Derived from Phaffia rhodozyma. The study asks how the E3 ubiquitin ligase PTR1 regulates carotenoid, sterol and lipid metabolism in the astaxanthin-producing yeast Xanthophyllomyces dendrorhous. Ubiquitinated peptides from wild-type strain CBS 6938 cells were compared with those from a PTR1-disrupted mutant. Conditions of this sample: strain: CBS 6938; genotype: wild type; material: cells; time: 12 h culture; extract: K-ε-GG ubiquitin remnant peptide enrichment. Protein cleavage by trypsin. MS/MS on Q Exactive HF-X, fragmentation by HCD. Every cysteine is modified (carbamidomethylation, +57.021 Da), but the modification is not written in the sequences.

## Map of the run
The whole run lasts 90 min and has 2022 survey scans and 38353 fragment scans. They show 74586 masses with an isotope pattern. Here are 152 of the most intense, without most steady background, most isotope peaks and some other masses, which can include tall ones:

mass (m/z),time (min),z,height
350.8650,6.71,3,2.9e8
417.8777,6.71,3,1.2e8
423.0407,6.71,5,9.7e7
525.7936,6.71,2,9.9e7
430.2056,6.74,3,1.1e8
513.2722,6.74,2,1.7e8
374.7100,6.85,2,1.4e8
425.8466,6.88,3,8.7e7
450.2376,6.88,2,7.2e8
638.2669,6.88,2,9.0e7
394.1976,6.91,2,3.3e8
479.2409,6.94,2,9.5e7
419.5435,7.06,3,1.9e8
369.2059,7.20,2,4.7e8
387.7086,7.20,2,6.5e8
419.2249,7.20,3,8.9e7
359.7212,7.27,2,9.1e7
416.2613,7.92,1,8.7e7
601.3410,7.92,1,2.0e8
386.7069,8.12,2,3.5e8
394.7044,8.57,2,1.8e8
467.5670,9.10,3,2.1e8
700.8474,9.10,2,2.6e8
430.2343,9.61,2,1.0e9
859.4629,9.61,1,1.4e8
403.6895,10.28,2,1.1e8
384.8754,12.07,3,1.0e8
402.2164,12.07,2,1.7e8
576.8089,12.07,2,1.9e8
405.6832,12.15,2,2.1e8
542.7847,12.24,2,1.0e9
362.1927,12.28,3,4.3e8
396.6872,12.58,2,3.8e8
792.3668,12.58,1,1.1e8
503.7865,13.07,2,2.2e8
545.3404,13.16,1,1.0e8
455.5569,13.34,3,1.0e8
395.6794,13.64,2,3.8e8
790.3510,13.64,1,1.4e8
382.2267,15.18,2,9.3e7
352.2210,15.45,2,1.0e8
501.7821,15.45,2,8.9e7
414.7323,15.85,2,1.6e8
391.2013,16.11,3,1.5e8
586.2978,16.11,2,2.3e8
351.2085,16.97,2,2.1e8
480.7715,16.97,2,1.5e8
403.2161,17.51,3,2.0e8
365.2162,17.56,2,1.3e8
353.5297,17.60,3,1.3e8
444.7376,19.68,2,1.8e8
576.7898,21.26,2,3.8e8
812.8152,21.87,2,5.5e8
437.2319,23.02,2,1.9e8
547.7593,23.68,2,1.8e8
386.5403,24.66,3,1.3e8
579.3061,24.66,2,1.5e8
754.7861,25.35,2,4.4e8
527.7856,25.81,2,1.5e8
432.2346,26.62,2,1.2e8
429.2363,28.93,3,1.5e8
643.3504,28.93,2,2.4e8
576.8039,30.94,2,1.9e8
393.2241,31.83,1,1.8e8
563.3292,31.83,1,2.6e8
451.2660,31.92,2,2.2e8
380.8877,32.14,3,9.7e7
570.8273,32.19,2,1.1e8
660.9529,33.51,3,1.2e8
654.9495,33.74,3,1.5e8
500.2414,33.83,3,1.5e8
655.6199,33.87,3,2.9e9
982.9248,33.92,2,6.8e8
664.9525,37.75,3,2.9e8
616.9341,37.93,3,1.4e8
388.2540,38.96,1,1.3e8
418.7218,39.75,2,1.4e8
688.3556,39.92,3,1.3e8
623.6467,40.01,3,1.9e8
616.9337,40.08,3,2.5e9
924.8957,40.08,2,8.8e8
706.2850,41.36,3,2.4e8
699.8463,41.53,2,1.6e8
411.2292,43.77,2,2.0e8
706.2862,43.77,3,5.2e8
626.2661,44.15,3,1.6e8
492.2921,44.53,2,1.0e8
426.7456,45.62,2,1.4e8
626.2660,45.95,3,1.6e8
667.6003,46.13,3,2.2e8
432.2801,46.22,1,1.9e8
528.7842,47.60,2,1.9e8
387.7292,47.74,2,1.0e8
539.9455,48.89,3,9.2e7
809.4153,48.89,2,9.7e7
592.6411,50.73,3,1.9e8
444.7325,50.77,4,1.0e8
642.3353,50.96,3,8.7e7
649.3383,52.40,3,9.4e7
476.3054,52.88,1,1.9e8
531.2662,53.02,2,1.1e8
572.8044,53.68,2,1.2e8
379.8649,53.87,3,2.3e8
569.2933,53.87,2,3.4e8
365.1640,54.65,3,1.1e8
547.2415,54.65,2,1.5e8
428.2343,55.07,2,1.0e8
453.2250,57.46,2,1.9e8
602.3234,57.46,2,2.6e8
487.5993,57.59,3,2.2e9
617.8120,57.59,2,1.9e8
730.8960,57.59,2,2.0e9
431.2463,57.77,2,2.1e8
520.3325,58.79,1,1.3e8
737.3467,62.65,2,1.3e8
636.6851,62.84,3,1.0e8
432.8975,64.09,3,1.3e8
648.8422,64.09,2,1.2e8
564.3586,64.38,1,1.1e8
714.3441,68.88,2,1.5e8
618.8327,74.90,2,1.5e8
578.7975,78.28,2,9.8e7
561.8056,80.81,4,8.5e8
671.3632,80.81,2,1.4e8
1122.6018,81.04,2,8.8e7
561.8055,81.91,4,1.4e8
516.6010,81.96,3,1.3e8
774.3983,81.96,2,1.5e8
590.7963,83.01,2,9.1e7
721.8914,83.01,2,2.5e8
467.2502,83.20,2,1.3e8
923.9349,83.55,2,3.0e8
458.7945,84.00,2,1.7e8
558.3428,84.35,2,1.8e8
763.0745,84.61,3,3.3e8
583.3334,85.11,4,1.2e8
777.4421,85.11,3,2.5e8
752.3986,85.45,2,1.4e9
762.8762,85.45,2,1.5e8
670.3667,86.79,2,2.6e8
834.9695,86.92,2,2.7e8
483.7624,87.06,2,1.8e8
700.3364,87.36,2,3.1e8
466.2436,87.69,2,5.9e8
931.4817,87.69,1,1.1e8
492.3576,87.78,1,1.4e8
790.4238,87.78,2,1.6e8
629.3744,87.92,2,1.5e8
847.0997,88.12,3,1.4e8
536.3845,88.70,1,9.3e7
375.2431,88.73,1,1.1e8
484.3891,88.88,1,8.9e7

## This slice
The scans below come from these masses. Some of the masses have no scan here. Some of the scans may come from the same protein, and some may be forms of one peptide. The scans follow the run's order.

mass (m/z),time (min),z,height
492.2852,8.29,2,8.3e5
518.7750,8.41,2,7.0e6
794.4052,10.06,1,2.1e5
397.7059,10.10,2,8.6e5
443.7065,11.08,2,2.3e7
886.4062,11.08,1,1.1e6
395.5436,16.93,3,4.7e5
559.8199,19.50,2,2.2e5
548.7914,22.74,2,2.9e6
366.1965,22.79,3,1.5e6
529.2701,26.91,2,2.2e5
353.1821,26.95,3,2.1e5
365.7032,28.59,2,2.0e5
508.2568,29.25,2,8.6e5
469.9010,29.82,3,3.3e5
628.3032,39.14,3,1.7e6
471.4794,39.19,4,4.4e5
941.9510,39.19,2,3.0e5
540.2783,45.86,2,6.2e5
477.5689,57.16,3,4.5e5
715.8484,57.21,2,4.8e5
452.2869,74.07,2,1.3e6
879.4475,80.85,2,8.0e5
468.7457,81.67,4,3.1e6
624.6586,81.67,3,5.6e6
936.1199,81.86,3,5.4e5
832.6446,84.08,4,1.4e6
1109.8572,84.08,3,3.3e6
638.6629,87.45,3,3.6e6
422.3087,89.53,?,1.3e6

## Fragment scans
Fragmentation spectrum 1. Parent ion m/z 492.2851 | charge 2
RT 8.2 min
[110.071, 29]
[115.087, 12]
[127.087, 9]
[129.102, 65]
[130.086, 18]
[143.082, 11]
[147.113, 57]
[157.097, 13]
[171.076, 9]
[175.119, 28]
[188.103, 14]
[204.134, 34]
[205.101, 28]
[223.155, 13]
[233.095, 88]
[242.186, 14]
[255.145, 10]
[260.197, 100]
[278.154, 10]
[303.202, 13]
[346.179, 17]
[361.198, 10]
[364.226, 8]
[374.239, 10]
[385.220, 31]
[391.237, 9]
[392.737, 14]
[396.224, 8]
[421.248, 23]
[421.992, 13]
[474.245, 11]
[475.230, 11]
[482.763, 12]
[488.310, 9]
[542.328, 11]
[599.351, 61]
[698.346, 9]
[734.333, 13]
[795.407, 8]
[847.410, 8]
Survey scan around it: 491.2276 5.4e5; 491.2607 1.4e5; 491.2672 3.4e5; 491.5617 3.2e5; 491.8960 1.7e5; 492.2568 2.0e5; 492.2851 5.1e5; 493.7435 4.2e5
Peptide call: AAK[GG]GPAAVGK
Match confidence: 99%
From: Elongation factor 1 beta delta chain (A0A0F7SY57, Phaffia rhodozyma)
Matched peaks: {"y1": 147.113, "y2": 204.134, "y3": 303.202, "y4": 374.239, "y6": 542.328, "y7": 599.351, "y8(2+)": 421.248, "b2": 143.082, "b3": 385.220, "y1-H2O": 129.102, "y1-NH3": 130.086, "a2": 115.087, "int. PAAVG": 396.224}

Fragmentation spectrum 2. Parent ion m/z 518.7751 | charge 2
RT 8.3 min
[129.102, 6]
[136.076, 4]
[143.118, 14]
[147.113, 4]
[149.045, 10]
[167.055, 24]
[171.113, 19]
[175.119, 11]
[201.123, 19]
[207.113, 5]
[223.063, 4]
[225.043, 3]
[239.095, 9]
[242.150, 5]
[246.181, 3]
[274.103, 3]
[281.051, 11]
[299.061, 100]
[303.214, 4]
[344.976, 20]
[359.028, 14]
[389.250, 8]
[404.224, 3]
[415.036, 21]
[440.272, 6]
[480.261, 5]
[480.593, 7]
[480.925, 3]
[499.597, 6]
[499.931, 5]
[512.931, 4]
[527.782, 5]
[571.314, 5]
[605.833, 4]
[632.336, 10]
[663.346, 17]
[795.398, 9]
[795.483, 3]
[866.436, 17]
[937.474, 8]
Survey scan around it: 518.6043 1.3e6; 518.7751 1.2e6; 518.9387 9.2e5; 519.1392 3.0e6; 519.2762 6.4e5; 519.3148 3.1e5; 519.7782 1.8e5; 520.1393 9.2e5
Peptide call: VAAYNEK[GG]K
Match confidence: 99%
From: Elongation factor 1 beta delta chain (A0A0F7SY57, Phaffia rhodozyma)
Matched peaks: {"y1": 147.113, "y2": 389.250, "y4": 632.336, "y5": 795.398, "y6": 866.436, "y7": 937.474, "b2": 171.113, "b3": 242.150, "y1-H2O": 129.102, "a2": 143.118, "immonium Y": 136.076}

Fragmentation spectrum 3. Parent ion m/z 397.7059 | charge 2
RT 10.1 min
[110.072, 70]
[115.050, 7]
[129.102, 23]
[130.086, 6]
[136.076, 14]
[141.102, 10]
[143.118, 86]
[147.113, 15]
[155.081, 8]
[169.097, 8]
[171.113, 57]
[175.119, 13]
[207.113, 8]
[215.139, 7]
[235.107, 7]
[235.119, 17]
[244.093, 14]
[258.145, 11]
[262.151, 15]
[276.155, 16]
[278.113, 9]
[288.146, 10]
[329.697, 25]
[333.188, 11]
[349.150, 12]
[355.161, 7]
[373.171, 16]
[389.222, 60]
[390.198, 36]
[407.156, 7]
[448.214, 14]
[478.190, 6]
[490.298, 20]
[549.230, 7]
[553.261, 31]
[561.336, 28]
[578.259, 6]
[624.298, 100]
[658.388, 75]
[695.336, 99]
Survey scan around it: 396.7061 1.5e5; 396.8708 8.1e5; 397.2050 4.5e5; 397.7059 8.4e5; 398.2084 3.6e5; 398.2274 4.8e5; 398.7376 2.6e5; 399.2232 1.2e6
Compared with scan 2, the neutral mass is about 242.14 Da lighter. Shared peaks include that scan's b2 and y1. Moved by the same mass: scan 2's y4 to 390.198 (y3 here), y5 to 553.261 (y4 here), y6 to 624.298 (y5 here), y7 to 695.336 (y6 here).
Peptide call: VAAYNEK
Match confidence: 99%
From: Elongation factor 1 beta delta chain (A0A0F7SY57, Phaffia rhodozyma)
Matched peaks: {"y1": 147.113, "y2": 276.155, "y3": 390.198, "y4": 553.261, "y5": 624.298, "y6": 695.336, "b2": 171.113, "y1-H2O": 129.102, "y1-NH3": 130.086, "y2-H2O": 258.145, "y3-NH3": 373.171, "a2": 143.118, "int. AY-CO": 207.113, "int. AY": 235.107, "int. NE": 244.093, "int. YN": 278.113, "int. AYN": 349.150, "int. YNE": 407.156, "int. AYNE": 478.190, "immonium Y": 136.076}

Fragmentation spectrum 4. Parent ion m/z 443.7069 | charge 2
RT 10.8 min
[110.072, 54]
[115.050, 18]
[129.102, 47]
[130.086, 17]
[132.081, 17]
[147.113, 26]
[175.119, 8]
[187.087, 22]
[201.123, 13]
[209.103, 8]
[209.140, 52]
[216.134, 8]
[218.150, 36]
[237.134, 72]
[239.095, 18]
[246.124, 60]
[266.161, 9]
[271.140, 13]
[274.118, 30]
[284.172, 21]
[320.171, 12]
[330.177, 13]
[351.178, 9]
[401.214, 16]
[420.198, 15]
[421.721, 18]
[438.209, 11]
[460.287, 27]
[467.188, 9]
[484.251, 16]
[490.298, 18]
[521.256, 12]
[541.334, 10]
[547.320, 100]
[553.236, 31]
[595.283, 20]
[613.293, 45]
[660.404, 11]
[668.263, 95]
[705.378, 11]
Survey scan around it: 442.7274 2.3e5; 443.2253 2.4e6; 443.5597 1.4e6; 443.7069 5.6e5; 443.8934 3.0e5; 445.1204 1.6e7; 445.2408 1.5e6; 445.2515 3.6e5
Peptide call: SWEAEHK
Match confidence: 98%
From: Elongation factor 1 beta delta chain (A0A0F7SY57, Phaffia rhodozyma)
Matched peaks: {"y1": 147.113, "y2": 284.172, "y4": 484.251, "y5": 613.293, "b2": 274.118, "y1-H2O": 129.102, "y1-NH3": 130.086, "y2-H2O": 266.161, "y5-H2O": 595.283, "a2": 246.124, "int. EAEH": 467.188, "immonium H": 110.072}

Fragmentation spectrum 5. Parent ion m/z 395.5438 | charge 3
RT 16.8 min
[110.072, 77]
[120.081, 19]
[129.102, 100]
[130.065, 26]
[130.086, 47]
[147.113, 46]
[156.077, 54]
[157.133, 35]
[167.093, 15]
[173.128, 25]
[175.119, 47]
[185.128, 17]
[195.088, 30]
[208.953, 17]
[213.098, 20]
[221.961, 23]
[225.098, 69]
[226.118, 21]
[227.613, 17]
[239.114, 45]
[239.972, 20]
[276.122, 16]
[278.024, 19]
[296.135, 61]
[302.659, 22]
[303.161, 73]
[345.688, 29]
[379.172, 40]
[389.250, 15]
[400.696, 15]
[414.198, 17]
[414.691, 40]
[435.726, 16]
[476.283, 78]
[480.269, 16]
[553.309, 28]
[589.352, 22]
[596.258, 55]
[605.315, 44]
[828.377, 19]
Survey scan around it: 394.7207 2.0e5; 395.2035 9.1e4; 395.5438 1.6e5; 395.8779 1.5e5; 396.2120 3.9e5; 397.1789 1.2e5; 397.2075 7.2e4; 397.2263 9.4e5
Peptide call: SHAWNLSNKK
Match confidence: 99%
From: Ubiquitin-conjugating enzyme E2 6 (A0A0F7ST71, Phaffia rhodozyma)
Matched peaks: {"y1": 147.113, "y3": 389.250, "y4": 476.283, "b2": 225.098, "b3": 296.135, "b5": 596.258, "y1-H2O": 129.102, "y1-NH3": 130.086, "immonium H": 110.072}

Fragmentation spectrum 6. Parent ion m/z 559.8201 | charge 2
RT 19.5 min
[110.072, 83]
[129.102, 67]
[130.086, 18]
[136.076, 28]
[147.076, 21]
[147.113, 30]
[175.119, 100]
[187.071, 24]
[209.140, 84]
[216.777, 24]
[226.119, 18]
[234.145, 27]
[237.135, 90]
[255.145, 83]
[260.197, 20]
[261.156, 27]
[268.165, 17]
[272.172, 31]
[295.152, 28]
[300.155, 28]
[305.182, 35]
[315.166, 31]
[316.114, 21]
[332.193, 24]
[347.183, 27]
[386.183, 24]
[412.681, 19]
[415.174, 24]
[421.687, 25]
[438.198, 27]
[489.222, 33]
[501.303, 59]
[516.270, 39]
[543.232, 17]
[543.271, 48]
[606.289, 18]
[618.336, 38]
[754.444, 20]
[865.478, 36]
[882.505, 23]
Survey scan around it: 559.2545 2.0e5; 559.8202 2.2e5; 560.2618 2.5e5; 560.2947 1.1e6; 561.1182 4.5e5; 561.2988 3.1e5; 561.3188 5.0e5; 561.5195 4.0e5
Peptide call: HVQGPVPVASK
Match confidence: 99%
From: Microtubule-associated protein (A0A0F7SUI0, Phaffia rhodozyma)
Matched peaks: {"y1": 147.113, "y2": 234.145, "y3": 305.182, "y5": 501.303, "y8": 754.444, "y9": 882.505, "b2": 237.135, "b6": 618.336, "y1-H2O": 129.102, "y1-NH3": 130.086, "y9-NH3": 865.478, "b3-H2O": 347.183, "a2": 209.140, "int. PVA": 268.165, "immonium H": 110.072}

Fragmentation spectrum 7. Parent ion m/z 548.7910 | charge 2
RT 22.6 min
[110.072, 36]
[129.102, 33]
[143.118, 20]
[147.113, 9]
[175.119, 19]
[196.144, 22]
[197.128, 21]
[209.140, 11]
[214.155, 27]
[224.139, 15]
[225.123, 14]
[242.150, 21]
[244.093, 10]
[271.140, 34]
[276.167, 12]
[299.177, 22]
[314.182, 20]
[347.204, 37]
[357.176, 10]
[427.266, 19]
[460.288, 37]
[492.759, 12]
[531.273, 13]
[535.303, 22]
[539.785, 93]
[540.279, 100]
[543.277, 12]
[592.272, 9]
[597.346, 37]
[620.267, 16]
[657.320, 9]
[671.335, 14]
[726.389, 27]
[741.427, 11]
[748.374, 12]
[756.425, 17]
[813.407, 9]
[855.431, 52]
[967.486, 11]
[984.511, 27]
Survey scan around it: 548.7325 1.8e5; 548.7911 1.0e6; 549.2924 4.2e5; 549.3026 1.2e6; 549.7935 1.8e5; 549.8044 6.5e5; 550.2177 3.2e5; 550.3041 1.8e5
Peptide call: QLEEHLATR
Match confidence: 99%
From: Elongation factor 1 beta delta chain (A0A0F7SY57, Phaffia rhodozyma)
Matched peaks: {"y1": 175.119, "y2": 276.167, "y3": 347.204, "y4": 460.288, "y5": 597.346, "y5(2+)": 299.177, "y6": 726.389, "y7": 855.431, "b2": 242.150, "b2-H2O": 224.139, "b2-NH3": 225.123, "b5-NH3": 620.267, "a2": 214.155, "precursor-H2O(2+)": 539.785, "precursor-NH3(2+)": 540.279, "immonium H": 110.072}

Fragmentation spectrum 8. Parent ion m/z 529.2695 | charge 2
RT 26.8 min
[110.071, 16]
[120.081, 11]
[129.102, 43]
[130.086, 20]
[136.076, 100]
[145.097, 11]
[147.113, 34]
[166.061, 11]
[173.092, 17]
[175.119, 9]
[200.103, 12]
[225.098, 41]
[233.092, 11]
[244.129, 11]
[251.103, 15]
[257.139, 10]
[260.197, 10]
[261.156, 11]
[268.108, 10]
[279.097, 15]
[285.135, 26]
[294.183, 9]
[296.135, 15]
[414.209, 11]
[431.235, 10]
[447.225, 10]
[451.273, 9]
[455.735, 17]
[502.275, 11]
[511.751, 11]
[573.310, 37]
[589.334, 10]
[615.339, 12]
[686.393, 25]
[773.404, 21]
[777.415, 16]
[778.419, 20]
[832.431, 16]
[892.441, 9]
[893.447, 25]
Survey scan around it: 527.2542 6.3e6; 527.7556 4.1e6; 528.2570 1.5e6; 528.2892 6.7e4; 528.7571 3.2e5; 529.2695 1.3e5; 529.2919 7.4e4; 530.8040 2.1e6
Peptide call: SHAWNLSNK picked at isotope +1
Match confidence: 90%
From: Ubiquitin-conjugating enzyme E2 6 (A0A0F7ST71, Phaffia rhodozyma)
Matched peaks: {"y1": 147.113, "y2": 261.156, "y7": 832.431, "b2": 225.098, "b3": 296.135, "y1-H2O": 129.102, "y1-NH3": 130.086, "y2-NH3": 244.129, "immonium H": 110.071}

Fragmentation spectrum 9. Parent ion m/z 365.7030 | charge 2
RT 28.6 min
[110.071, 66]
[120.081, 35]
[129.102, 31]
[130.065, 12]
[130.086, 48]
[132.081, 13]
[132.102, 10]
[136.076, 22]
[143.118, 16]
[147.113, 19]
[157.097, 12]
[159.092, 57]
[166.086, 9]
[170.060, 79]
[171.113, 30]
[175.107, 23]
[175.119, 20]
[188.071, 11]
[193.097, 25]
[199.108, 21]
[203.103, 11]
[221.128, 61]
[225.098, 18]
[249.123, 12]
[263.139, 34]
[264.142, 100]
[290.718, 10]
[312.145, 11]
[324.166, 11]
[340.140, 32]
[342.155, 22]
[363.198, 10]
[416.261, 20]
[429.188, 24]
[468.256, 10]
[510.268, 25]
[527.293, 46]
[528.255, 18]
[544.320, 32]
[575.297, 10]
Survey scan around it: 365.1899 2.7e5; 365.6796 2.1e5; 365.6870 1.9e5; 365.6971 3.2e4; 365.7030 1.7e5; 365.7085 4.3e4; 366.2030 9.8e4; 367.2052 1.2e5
Peptide call: not identified

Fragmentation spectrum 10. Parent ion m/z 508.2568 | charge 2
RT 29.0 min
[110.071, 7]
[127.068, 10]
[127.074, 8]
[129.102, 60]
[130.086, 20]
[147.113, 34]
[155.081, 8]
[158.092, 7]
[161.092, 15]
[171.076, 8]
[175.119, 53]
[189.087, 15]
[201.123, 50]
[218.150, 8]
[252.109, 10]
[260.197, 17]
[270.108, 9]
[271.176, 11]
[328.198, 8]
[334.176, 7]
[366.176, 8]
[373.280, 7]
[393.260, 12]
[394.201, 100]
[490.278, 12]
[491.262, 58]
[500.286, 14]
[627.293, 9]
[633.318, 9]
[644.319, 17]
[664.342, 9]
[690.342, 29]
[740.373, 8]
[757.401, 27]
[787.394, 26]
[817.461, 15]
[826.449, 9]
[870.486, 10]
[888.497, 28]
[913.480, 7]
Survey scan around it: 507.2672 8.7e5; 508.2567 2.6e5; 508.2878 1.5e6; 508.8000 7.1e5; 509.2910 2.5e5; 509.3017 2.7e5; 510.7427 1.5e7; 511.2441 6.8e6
Peptide call: DLPGDAAAASK
Match confidence: 90%
From: Elongation factor 1 beta delta chain (A0A0F7SY57, Phaffia rhodozyma)
Matched peaks: {"y1": 147.113, "y7": 633.318, "y8": 690.342, "y9": 787.394, "y9(2+)": 394.201, "y1-H2O": 129.102, "y1-NH3": 130.086, "y6-H2O": 500.286, "a2": 201.123, "int. PGD": 270.108}
Probably co-isolated: KACNGLLLK [z=2] - y2 260.197, y3 373.280, b6 644.319, b7 757.401, y7 817.461, b8 870.486, y8 888.497

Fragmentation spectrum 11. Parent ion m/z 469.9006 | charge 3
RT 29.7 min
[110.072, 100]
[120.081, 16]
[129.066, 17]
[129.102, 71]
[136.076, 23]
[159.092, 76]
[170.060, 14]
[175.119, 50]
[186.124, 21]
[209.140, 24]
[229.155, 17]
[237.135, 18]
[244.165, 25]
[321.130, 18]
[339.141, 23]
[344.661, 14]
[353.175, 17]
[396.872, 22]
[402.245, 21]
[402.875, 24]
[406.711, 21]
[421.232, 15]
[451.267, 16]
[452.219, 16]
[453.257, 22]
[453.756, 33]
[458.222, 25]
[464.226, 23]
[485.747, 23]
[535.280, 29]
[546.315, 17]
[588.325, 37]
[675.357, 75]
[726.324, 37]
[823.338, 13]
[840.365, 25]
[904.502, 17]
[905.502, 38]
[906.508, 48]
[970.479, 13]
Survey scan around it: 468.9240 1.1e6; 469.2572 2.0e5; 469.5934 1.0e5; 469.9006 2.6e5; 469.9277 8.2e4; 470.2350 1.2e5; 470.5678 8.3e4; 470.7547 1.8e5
Peptide call: SNHVGTHSWNIR
Match confidence: 99%
From: Members of tubulin/FtsZ family (A0A0F7SYK4, Phaffia rhodozyma)
Matched peaks: {"y1": 175.119, "y3": 402.245, "y4": 588.325, "y5": 675.357, "y6(2+)": 406.711, "y8": 970.479, "y8(2+)": 485.747, "y9(2+)": 535.280, "y10(3+)": 402.875, "b3": 339.141, "b3-H2O": 321.130, "precursor-NH3(3+)": 464.226, "int. HV-CO": 209.140, "int. HV": 237.135, "immonium H": 110.072, "immonium W": 159.092}

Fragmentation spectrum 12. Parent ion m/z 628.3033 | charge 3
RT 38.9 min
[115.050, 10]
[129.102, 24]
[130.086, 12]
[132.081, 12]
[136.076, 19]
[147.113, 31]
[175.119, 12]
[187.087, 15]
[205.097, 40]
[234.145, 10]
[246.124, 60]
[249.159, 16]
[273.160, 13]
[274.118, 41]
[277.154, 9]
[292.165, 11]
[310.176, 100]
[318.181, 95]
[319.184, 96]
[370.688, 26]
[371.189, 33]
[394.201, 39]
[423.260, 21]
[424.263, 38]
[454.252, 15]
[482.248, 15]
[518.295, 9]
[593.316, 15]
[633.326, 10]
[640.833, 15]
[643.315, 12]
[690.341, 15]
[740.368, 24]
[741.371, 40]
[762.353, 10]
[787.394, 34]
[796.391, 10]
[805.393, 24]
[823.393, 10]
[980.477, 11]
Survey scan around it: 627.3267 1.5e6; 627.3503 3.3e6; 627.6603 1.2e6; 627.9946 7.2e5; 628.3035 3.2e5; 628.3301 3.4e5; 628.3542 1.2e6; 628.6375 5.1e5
Compared with scan 10, this peptide measures about 867.39 Da heavier. Shared peaks include that scan's y1, y7, y8, y9 and y9(2+).
Peptide call: SWEAEHKDLPGDAAAASK
Match confidence: 90%
From: Elongation factor 1 beta delta chain (A0A0F7SY57, Phaffia rhodozyma)
Matched peaks: {"y1": 147.113, "y2": 234.145, "y6": 518.295, "y7": 633.326, "y8": 690.341, "y9": 787.394, "y9(2+)": 394.201, "y13(2+)": 640.833, "y16(2+)": 805.393, "b2": 274.118, "y1-H2O": 129.102, "y1-NH3": 130.086, "y16-H2O(2+)": 796.391, "a2": 246.124}

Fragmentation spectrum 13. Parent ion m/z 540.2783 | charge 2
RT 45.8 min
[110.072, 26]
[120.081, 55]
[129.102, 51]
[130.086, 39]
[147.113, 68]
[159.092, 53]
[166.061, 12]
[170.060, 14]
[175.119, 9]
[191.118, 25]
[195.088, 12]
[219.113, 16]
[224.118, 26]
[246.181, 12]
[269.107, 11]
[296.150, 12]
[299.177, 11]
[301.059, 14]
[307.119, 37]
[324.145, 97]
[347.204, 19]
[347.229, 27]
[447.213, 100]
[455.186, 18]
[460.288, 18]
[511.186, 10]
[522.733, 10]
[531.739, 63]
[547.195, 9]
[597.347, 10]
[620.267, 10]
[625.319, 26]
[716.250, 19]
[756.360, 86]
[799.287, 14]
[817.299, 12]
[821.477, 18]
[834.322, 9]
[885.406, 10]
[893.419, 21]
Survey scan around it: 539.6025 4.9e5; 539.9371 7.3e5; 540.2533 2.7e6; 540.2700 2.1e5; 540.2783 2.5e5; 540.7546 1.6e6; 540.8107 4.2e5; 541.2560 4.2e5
Relative to scan 7, this peptide measures about 17.03 Da lighter. Shared peaks include scan 7's y1, y3, y4, y5 and y5(2+).
Peptide call: [Gln->pyro-Glu]-QLEEHLATR
Match confidence: 90%
From: Elongation factor 1 beta delta chain (A0A0F7SY57, Phaffia rhodozyma)
Matched peaks: {"y1": 175.119, "y3": 347.204, "y4": 460.288, "y5": 597.347, "y5(2+)": 299.177, "b5": 620.267, "immonium H": 110.072}
Probably co-isolated: WHMYDTVK [z=2] - y1 147.113, y2 246.181, b2 324.145, y3 347.229, b3 455.186, y5 625.319, y6 756.360, b6 834.322, y7 893.419

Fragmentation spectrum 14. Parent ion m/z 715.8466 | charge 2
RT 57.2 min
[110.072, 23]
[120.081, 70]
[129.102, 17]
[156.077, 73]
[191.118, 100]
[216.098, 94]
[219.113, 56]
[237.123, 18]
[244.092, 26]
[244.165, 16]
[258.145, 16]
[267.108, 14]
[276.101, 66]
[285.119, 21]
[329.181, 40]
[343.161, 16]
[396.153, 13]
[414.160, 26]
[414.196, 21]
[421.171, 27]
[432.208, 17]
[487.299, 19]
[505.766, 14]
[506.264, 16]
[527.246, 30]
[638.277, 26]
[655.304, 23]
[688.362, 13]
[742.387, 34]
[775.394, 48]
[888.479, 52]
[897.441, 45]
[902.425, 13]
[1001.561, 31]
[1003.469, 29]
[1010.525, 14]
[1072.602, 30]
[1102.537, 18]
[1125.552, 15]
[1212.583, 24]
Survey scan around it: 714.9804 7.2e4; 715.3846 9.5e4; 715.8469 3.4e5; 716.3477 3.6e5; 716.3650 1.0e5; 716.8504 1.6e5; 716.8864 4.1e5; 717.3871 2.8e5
Peptide call: AFSDIK[GG]QLEEH
Match confidence: 99%
From: Elongation factor 1 beta delta chain (A0A0F7SY57, Phaffia rhodozyma)
Matched peaks: {"y1": 156.077, "y2": 285.119, "y3": 414.160, "y4": 527.246, "y5": 655.304, "y6": 897.441, "y7": 1010.525, "y7(2+)": 505.766, "y8": 1125.552, "y9": 1212.583, "b2": 219.113, "b4": 421.171, "y2-H2O": 267.108, "y3-H2O": 396.153, "y5-NH3": 638.277, "a2": 191.118, "immonium H": 110.072, "immonium F": 120.081, "y7(2+)+i": 506.264}

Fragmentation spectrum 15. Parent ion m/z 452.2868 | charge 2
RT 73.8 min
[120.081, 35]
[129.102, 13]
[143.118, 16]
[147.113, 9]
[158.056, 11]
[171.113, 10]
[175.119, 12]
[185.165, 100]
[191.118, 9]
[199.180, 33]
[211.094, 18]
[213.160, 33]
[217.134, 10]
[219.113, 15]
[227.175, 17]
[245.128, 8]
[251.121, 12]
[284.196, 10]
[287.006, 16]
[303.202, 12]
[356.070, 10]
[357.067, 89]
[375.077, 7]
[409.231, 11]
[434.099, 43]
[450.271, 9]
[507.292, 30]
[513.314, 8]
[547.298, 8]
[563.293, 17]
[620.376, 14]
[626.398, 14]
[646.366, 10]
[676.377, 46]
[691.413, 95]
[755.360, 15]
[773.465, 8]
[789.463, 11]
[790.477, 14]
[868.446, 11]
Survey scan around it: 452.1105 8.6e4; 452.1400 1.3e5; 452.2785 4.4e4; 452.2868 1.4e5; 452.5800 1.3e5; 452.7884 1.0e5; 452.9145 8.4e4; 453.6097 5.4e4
Peptide call: LVAIGFGVK
Match confidence: 99%
From: Elongation factor 1 beta delta chain (A0A0F7SY57, Phaffia rhodozyma)
Matched peaks: {"y1": 147.113, "y3": 303.202, "y4": 450.271, "y5": 507.292, "y6": 620.376, "y7": 691.413, "y8": 790.477, "b2": 213.160, "b3": 284.196, "y1-H2O": 129.102, "a2": 185.165, "int. VA-CO": 143.118, "int. VA": 171.113, "immonium F": 120.081}

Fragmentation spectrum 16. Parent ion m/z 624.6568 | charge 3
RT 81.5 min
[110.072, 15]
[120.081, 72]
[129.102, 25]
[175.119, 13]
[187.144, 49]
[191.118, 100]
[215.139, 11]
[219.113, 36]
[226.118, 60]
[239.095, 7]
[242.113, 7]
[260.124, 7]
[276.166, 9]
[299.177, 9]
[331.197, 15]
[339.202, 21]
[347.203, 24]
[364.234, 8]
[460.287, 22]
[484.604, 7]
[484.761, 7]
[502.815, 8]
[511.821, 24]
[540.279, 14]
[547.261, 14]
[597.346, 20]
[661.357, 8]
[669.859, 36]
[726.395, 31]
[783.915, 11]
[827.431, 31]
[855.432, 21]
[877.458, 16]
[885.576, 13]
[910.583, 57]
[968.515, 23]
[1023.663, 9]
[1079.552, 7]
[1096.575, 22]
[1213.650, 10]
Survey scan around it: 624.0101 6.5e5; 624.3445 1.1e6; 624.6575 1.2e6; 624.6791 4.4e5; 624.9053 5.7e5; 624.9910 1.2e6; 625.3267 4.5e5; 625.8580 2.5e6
Relative to scan 14, this peptide measures about 441.27 Da heavier. Recurring here: scan 14's b2. Moved by the same mass: scan 14's y1 to 597.346 (y5 here), y2 to 726.395 (y6 here), y3 to 855.432 (y7 here), y4 to 968.515 (y8 here), y5 to 1096.575 (y9 here).
Peptide call: AFSDIK[GG]QLEEHLATR
Match confidence: 99%
From: Elongation factor 1 beta delta chain (A0A0F7SY57, Phaffia rhodozyma)
Matched peaks: {"y1": 175.119, "y2": 276.166, "y3": 347.203, "y4": 460.287, "y5": 597.346, "y5(2+)": 299.177, "y6": 726.395, "y7": 855.432, "y8": 968.515, "y8(2+)": 484.761, "y9": 1096.575, "y10(2+)": 669.859, "y12(2+)": 783.915, "y13(2+)": 827.431, "b2": 219.113, "y9-NH3": 1079.552, "y9-NH3(2+)": 540.279, "a2": 191.118, "immonium H": 110.072, "immonium F": 120.081}

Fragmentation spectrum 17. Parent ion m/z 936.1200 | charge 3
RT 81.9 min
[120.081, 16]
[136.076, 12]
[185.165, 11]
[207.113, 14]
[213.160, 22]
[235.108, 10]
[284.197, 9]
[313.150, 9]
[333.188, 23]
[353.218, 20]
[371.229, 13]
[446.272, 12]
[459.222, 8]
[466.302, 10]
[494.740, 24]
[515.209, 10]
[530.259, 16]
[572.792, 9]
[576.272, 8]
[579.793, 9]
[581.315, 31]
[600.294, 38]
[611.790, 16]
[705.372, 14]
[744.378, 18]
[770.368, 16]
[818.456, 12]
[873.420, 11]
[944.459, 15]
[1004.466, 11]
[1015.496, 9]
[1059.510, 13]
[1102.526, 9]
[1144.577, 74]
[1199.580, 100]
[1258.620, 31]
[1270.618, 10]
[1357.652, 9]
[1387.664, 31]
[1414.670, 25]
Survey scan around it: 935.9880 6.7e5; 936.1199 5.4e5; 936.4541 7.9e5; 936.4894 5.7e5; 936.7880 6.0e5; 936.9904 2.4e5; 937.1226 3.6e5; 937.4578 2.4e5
Peptide call: YAPSQSDVGVFAAVGSAPSAAEYPHTAR
Match confidence: 90%
From: Elongation factor 1 beta delta chain (A0A0F7SY57, Phaffia rhodozyma)
Matched peaks: {"y5": 581.315, "y6": 744.378, "y7": 873.420, "y8": 944.459, "y9": 1015.496, "y10": 1102.526, "y11": 1199.580, "y11(2+)": 600.294, "y12": 1270.618, "y13": 1357.652, "y14": 1414.670, "b2": 235.108, "b10": 1004.466, "a2": 207.113, "int. PSQ": 313.150, "int. PSQSD": 515.209, "immonium F": 120.081, "immonium Y": 136.076}

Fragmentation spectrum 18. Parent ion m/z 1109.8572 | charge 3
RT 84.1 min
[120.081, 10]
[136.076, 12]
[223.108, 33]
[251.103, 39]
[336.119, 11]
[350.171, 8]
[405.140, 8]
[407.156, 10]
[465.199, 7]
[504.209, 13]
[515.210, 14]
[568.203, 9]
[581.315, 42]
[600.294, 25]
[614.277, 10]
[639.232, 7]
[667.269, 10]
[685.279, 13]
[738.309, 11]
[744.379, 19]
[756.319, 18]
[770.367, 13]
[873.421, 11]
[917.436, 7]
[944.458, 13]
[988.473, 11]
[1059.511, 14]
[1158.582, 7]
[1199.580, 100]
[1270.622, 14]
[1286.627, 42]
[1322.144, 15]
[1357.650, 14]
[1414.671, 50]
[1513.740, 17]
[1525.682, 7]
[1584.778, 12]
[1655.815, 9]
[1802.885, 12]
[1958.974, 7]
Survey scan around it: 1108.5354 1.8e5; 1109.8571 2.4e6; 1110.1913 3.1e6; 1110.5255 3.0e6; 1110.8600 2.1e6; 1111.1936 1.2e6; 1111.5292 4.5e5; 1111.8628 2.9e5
Relative to scan 17, this peptide measures about 521.21 Da heavier. Shared peaks include that scan's y6, y7, y8, y11, y11(2+), y12, y13 and y14. Moved by the same mass: that scan's b2 to 756.319 (b7 here), b10 to 1525.682 (b15 here).
Peptide call: SYVDGYAPSQSDVGVFAAVGSAPSAAEYPHTAR
Match confidence: 99%
From: Elongation factor 1 beta delta chain (A0A0F7SY57, Phaffia rhodozyma)
Matched peaks: {"y5": 581.315, "y6": 744.379, "y7": 873.421, "y8": 944.458, "y11": 1199.580, "y11(2+)": 600.294, "y12": 1270.622, "y13": 1357.650, "y14": 1414.671, "y15": 1513.740, "y16": 1584.778, "y17": 1655.815, "y18": 1802.885, "y20": 1958.974, "y26(2+)": 1286.627, "y27(2+)": 1322.144, "b2": 251.103, "b3": 350.171, "b4": 465.199, "b6": 685.279, "b7": 756.319, "b15": 1525.682, "b5-H2O": 504.209, "b6-H2O": 667.269, "b7-H2O": 738.309, "a2": 223.108, "int. DGY": 336.119, "int. DGYA": 407.156, "int. PSQSD": 515.210, "int. PSQSDV": 614.277, "immonium F": 120.081, "immonium Y": 136.076}

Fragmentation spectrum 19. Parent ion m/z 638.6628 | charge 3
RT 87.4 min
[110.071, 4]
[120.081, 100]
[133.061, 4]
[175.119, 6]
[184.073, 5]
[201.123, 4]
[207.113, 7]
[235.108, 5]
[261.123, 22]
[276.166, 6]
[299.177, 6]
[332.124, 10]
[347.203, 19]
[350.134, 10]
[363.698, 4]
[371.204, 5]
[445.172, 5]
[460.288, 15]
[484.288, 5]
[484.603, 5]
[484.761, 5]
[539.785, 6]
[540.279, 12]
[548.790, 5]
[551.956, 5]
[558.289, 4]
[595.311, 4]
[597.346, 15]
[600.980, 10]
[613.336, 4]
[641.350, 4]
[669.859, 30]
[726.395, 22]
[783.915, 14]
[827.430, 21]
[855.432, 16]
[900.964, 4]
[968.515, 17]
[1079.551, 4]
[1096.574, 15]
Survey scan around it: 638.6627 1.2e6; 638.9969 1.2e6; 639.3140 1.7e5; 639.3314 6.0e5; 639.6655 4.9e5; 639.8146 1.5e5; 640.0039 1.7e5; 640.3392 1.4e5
Compared with scan 16, the neutral mass is about 42.02 Da heavier. Recurring here: scan 16's y6, y7, y8, y8(2+), y9, y10(2+), y12(2+) and y13(2+). Moved by the same mass: that scan's b2 to 261.123.
Peptide call: [Acetyl]-AFSDIK[GG]QLEEHLATR
Match confidence: 99%
From: Elongation factor 1 beta delta chain (A0A0F7SY57, Phaffia rhodozyma)
Matched peaks: {"y1": 175.119, "y2": 276.166, "y3": 347.203, "y4": 460.288, "y5": 597.346, "y5(2+)": 299.177, "y6": 726.395, "y6(2+)": 363.698, "y7": 855.432, "y8": 968.515, "y8(2+)": 484.761, "y9": 1096.574, "y9(2+)": 548.790, "y10(2+)": 669.859, "y12(2+)": 783.915, "y13(2+)": 827.430, "y13(3+)": 551.956, "y14(2+)": 900.964, "y14(3+)": 600.980, "b2": 261.123, "y9-NH3": 1079.551, "y9-H2O(2+)": 539.785, "y9-NH3(2+)": 540.279, "b4-H2O": 445.172, "int. FS-CO": 207.113, "int. FS": 235.108, "int. FSD-H2O": 332.124, "int. FSD": 350.134, "int. K[GG]Q": 371.204, "int. IK[GG]Q": 484.288, "int. SDIK[GG]": 558.289, "immonium H": 110.071, "immonium F": 120.081}

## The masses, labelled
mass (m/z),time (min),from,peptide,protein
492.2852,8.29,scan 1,AAK[GG]GPAAVGK,Elongation factor 1 beta delta chain (A0A0F7SY57)
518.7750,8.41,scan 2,VAAYNEK[GG]K,Elongation factor 1 beta delta chain (A0A0F7SY57)
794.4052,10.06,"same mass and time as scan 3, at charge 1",VAAYNEK,Elongation factor 1 beta delta chain (A0A0F7SY57)
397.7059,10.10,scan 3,VAAYNEK,Elongation factor 1 beta delta chain (A0A0F7SY57)
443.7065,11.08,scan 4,SWEAEHK,Elongation factor 1 beta delta chain (A0A0F7SY57)
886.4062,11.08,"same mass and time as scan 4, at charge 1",SWEAEHK,Elongation factor 1 beta delta chain (A0A0F7SY57)
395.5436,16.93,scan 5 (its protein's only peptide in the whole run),SHAWNLSNKK,Ubiquitin-conjugating enzyme E2 6 (A0A0F7ST71) (rests on one peptide)
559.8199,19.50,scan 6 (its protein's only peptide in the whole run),HVQGPVPVASK,Microtubule-associated protein (A0A0F7SUI0) (rests on one peptide)
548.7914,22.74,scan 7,QLEEHLATR,Elongation factor 1 beta delta chain (A0A0F7SY57)
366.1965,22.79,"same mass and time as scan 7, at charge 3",QLEEHLATR,Elongation factor 1 beta delta chain (A0A0F7SY57)
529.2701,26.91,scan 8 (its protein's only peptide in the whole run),SHAWNLSNK picked at isotope +1,Ubiquitin-conjugating enzyme E2 6 (A0A0F7ST71) (rests on one peptide)
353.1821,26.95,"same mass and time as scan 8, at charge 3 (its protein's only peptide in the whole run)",SHAWNLSNK picked at isotope +1,Ubiquitin-conjugating enzyme E2 6 (A0A0F7ST71) (rests on one peptide)
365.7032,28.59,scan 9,unknown,-
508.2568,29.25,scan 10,DLPGDAAAASK,Elongation factor 1 beta delta chain (A0A0F7SY57)
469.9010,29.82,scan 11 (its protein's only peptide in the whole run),SNHVGTHSWNIR,Members of tubulin/FtsZ family (A0A0F7SYK4) (rests on one peptide)
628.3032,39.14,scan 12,SWEAEHKDLPGDAAAASK,Elongation factor 1 beta delta chain (A0A0F7SY57)
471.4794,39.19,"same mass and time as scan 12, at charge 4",SWEAEHKDLPGDAAAASK,Elongation factor 1 beta delta chain (A0A0F7SY57)
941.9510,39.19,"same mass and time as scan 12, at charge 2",SWEAEHKDLPGDAAAASK,Elongation factor 1 beta delta chain (A0A0F7SY57)
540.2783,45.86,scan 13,[Gln->pyro-Glu]-QLEEHLATR,Elongation factor 1 beta delta chain (A0A0F7SY57)
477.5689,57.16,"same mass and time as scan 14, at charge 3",AFSDIK[GG]QLEEH,Elongation factor 1 beta delta chain (A0A0F7SY57)
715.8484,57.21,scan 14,AFSDIK[GG]QLEEH,Elongation factor 1 beta delta chain (A0A0F7SY57)
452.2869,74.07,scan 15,LVAIGFGVK,Elongation factor 1 beta delta chain (A0A0F7SY57)
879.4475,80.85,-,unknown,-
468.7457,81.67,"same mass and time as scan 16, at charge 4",AFSDIK[GG]QLEEHLATR,Elongation factor 1 beta delta chain (A0A0F7SY57)
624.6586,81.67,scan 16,AFSDIK[GG]QLEEHLATR,Elongation factor 1 beta delta chain (A0A0F7SY57)
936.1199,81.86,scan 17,YAPSQSDVGVFAAVGSAPSAAEYPHTAR,Elongation factor 1 beta delta chain (A0A0F7SY57)
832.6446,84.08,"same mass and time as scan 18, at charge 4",SYVDGYAPSQSDVGVFAAVGSAPSAAEYPHTAR,Elongation factor 1 beta delta chain (A0A0F7SY57)
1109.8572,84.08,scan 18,SYVDGYAPSQSDVGVFAAVGSAPSAAEYPHTAR,Elongation factor 1 beta delta chain (A0A0F7SY57)
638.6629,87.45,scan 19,[Acetyl]-AFSDIK[GG]QLEEHLATR,Elongation factor 1 beta delta chain (A0A0F7SY57)
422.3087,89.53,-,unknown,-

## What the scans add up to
- Scans 1, 2, 3, 4, 7, 10, 12, 13, 14, 15, 16, 17, 18 and 19: 12 peptides of Elongation factor 1 beta delta chain (A0A0F7SY57, Phaffia rhodozyma). These scans cover residues 2-49, 56-73, 116-133 and 171-179 of its 218 residues.
- Scans 5 and 8: 2 peptides of Ubiquitin-conjugating enzyme E2 6 (A0A0F7ST71, Phaffia rhodozyma). These scans cover residues 139-148 of its 318 residues.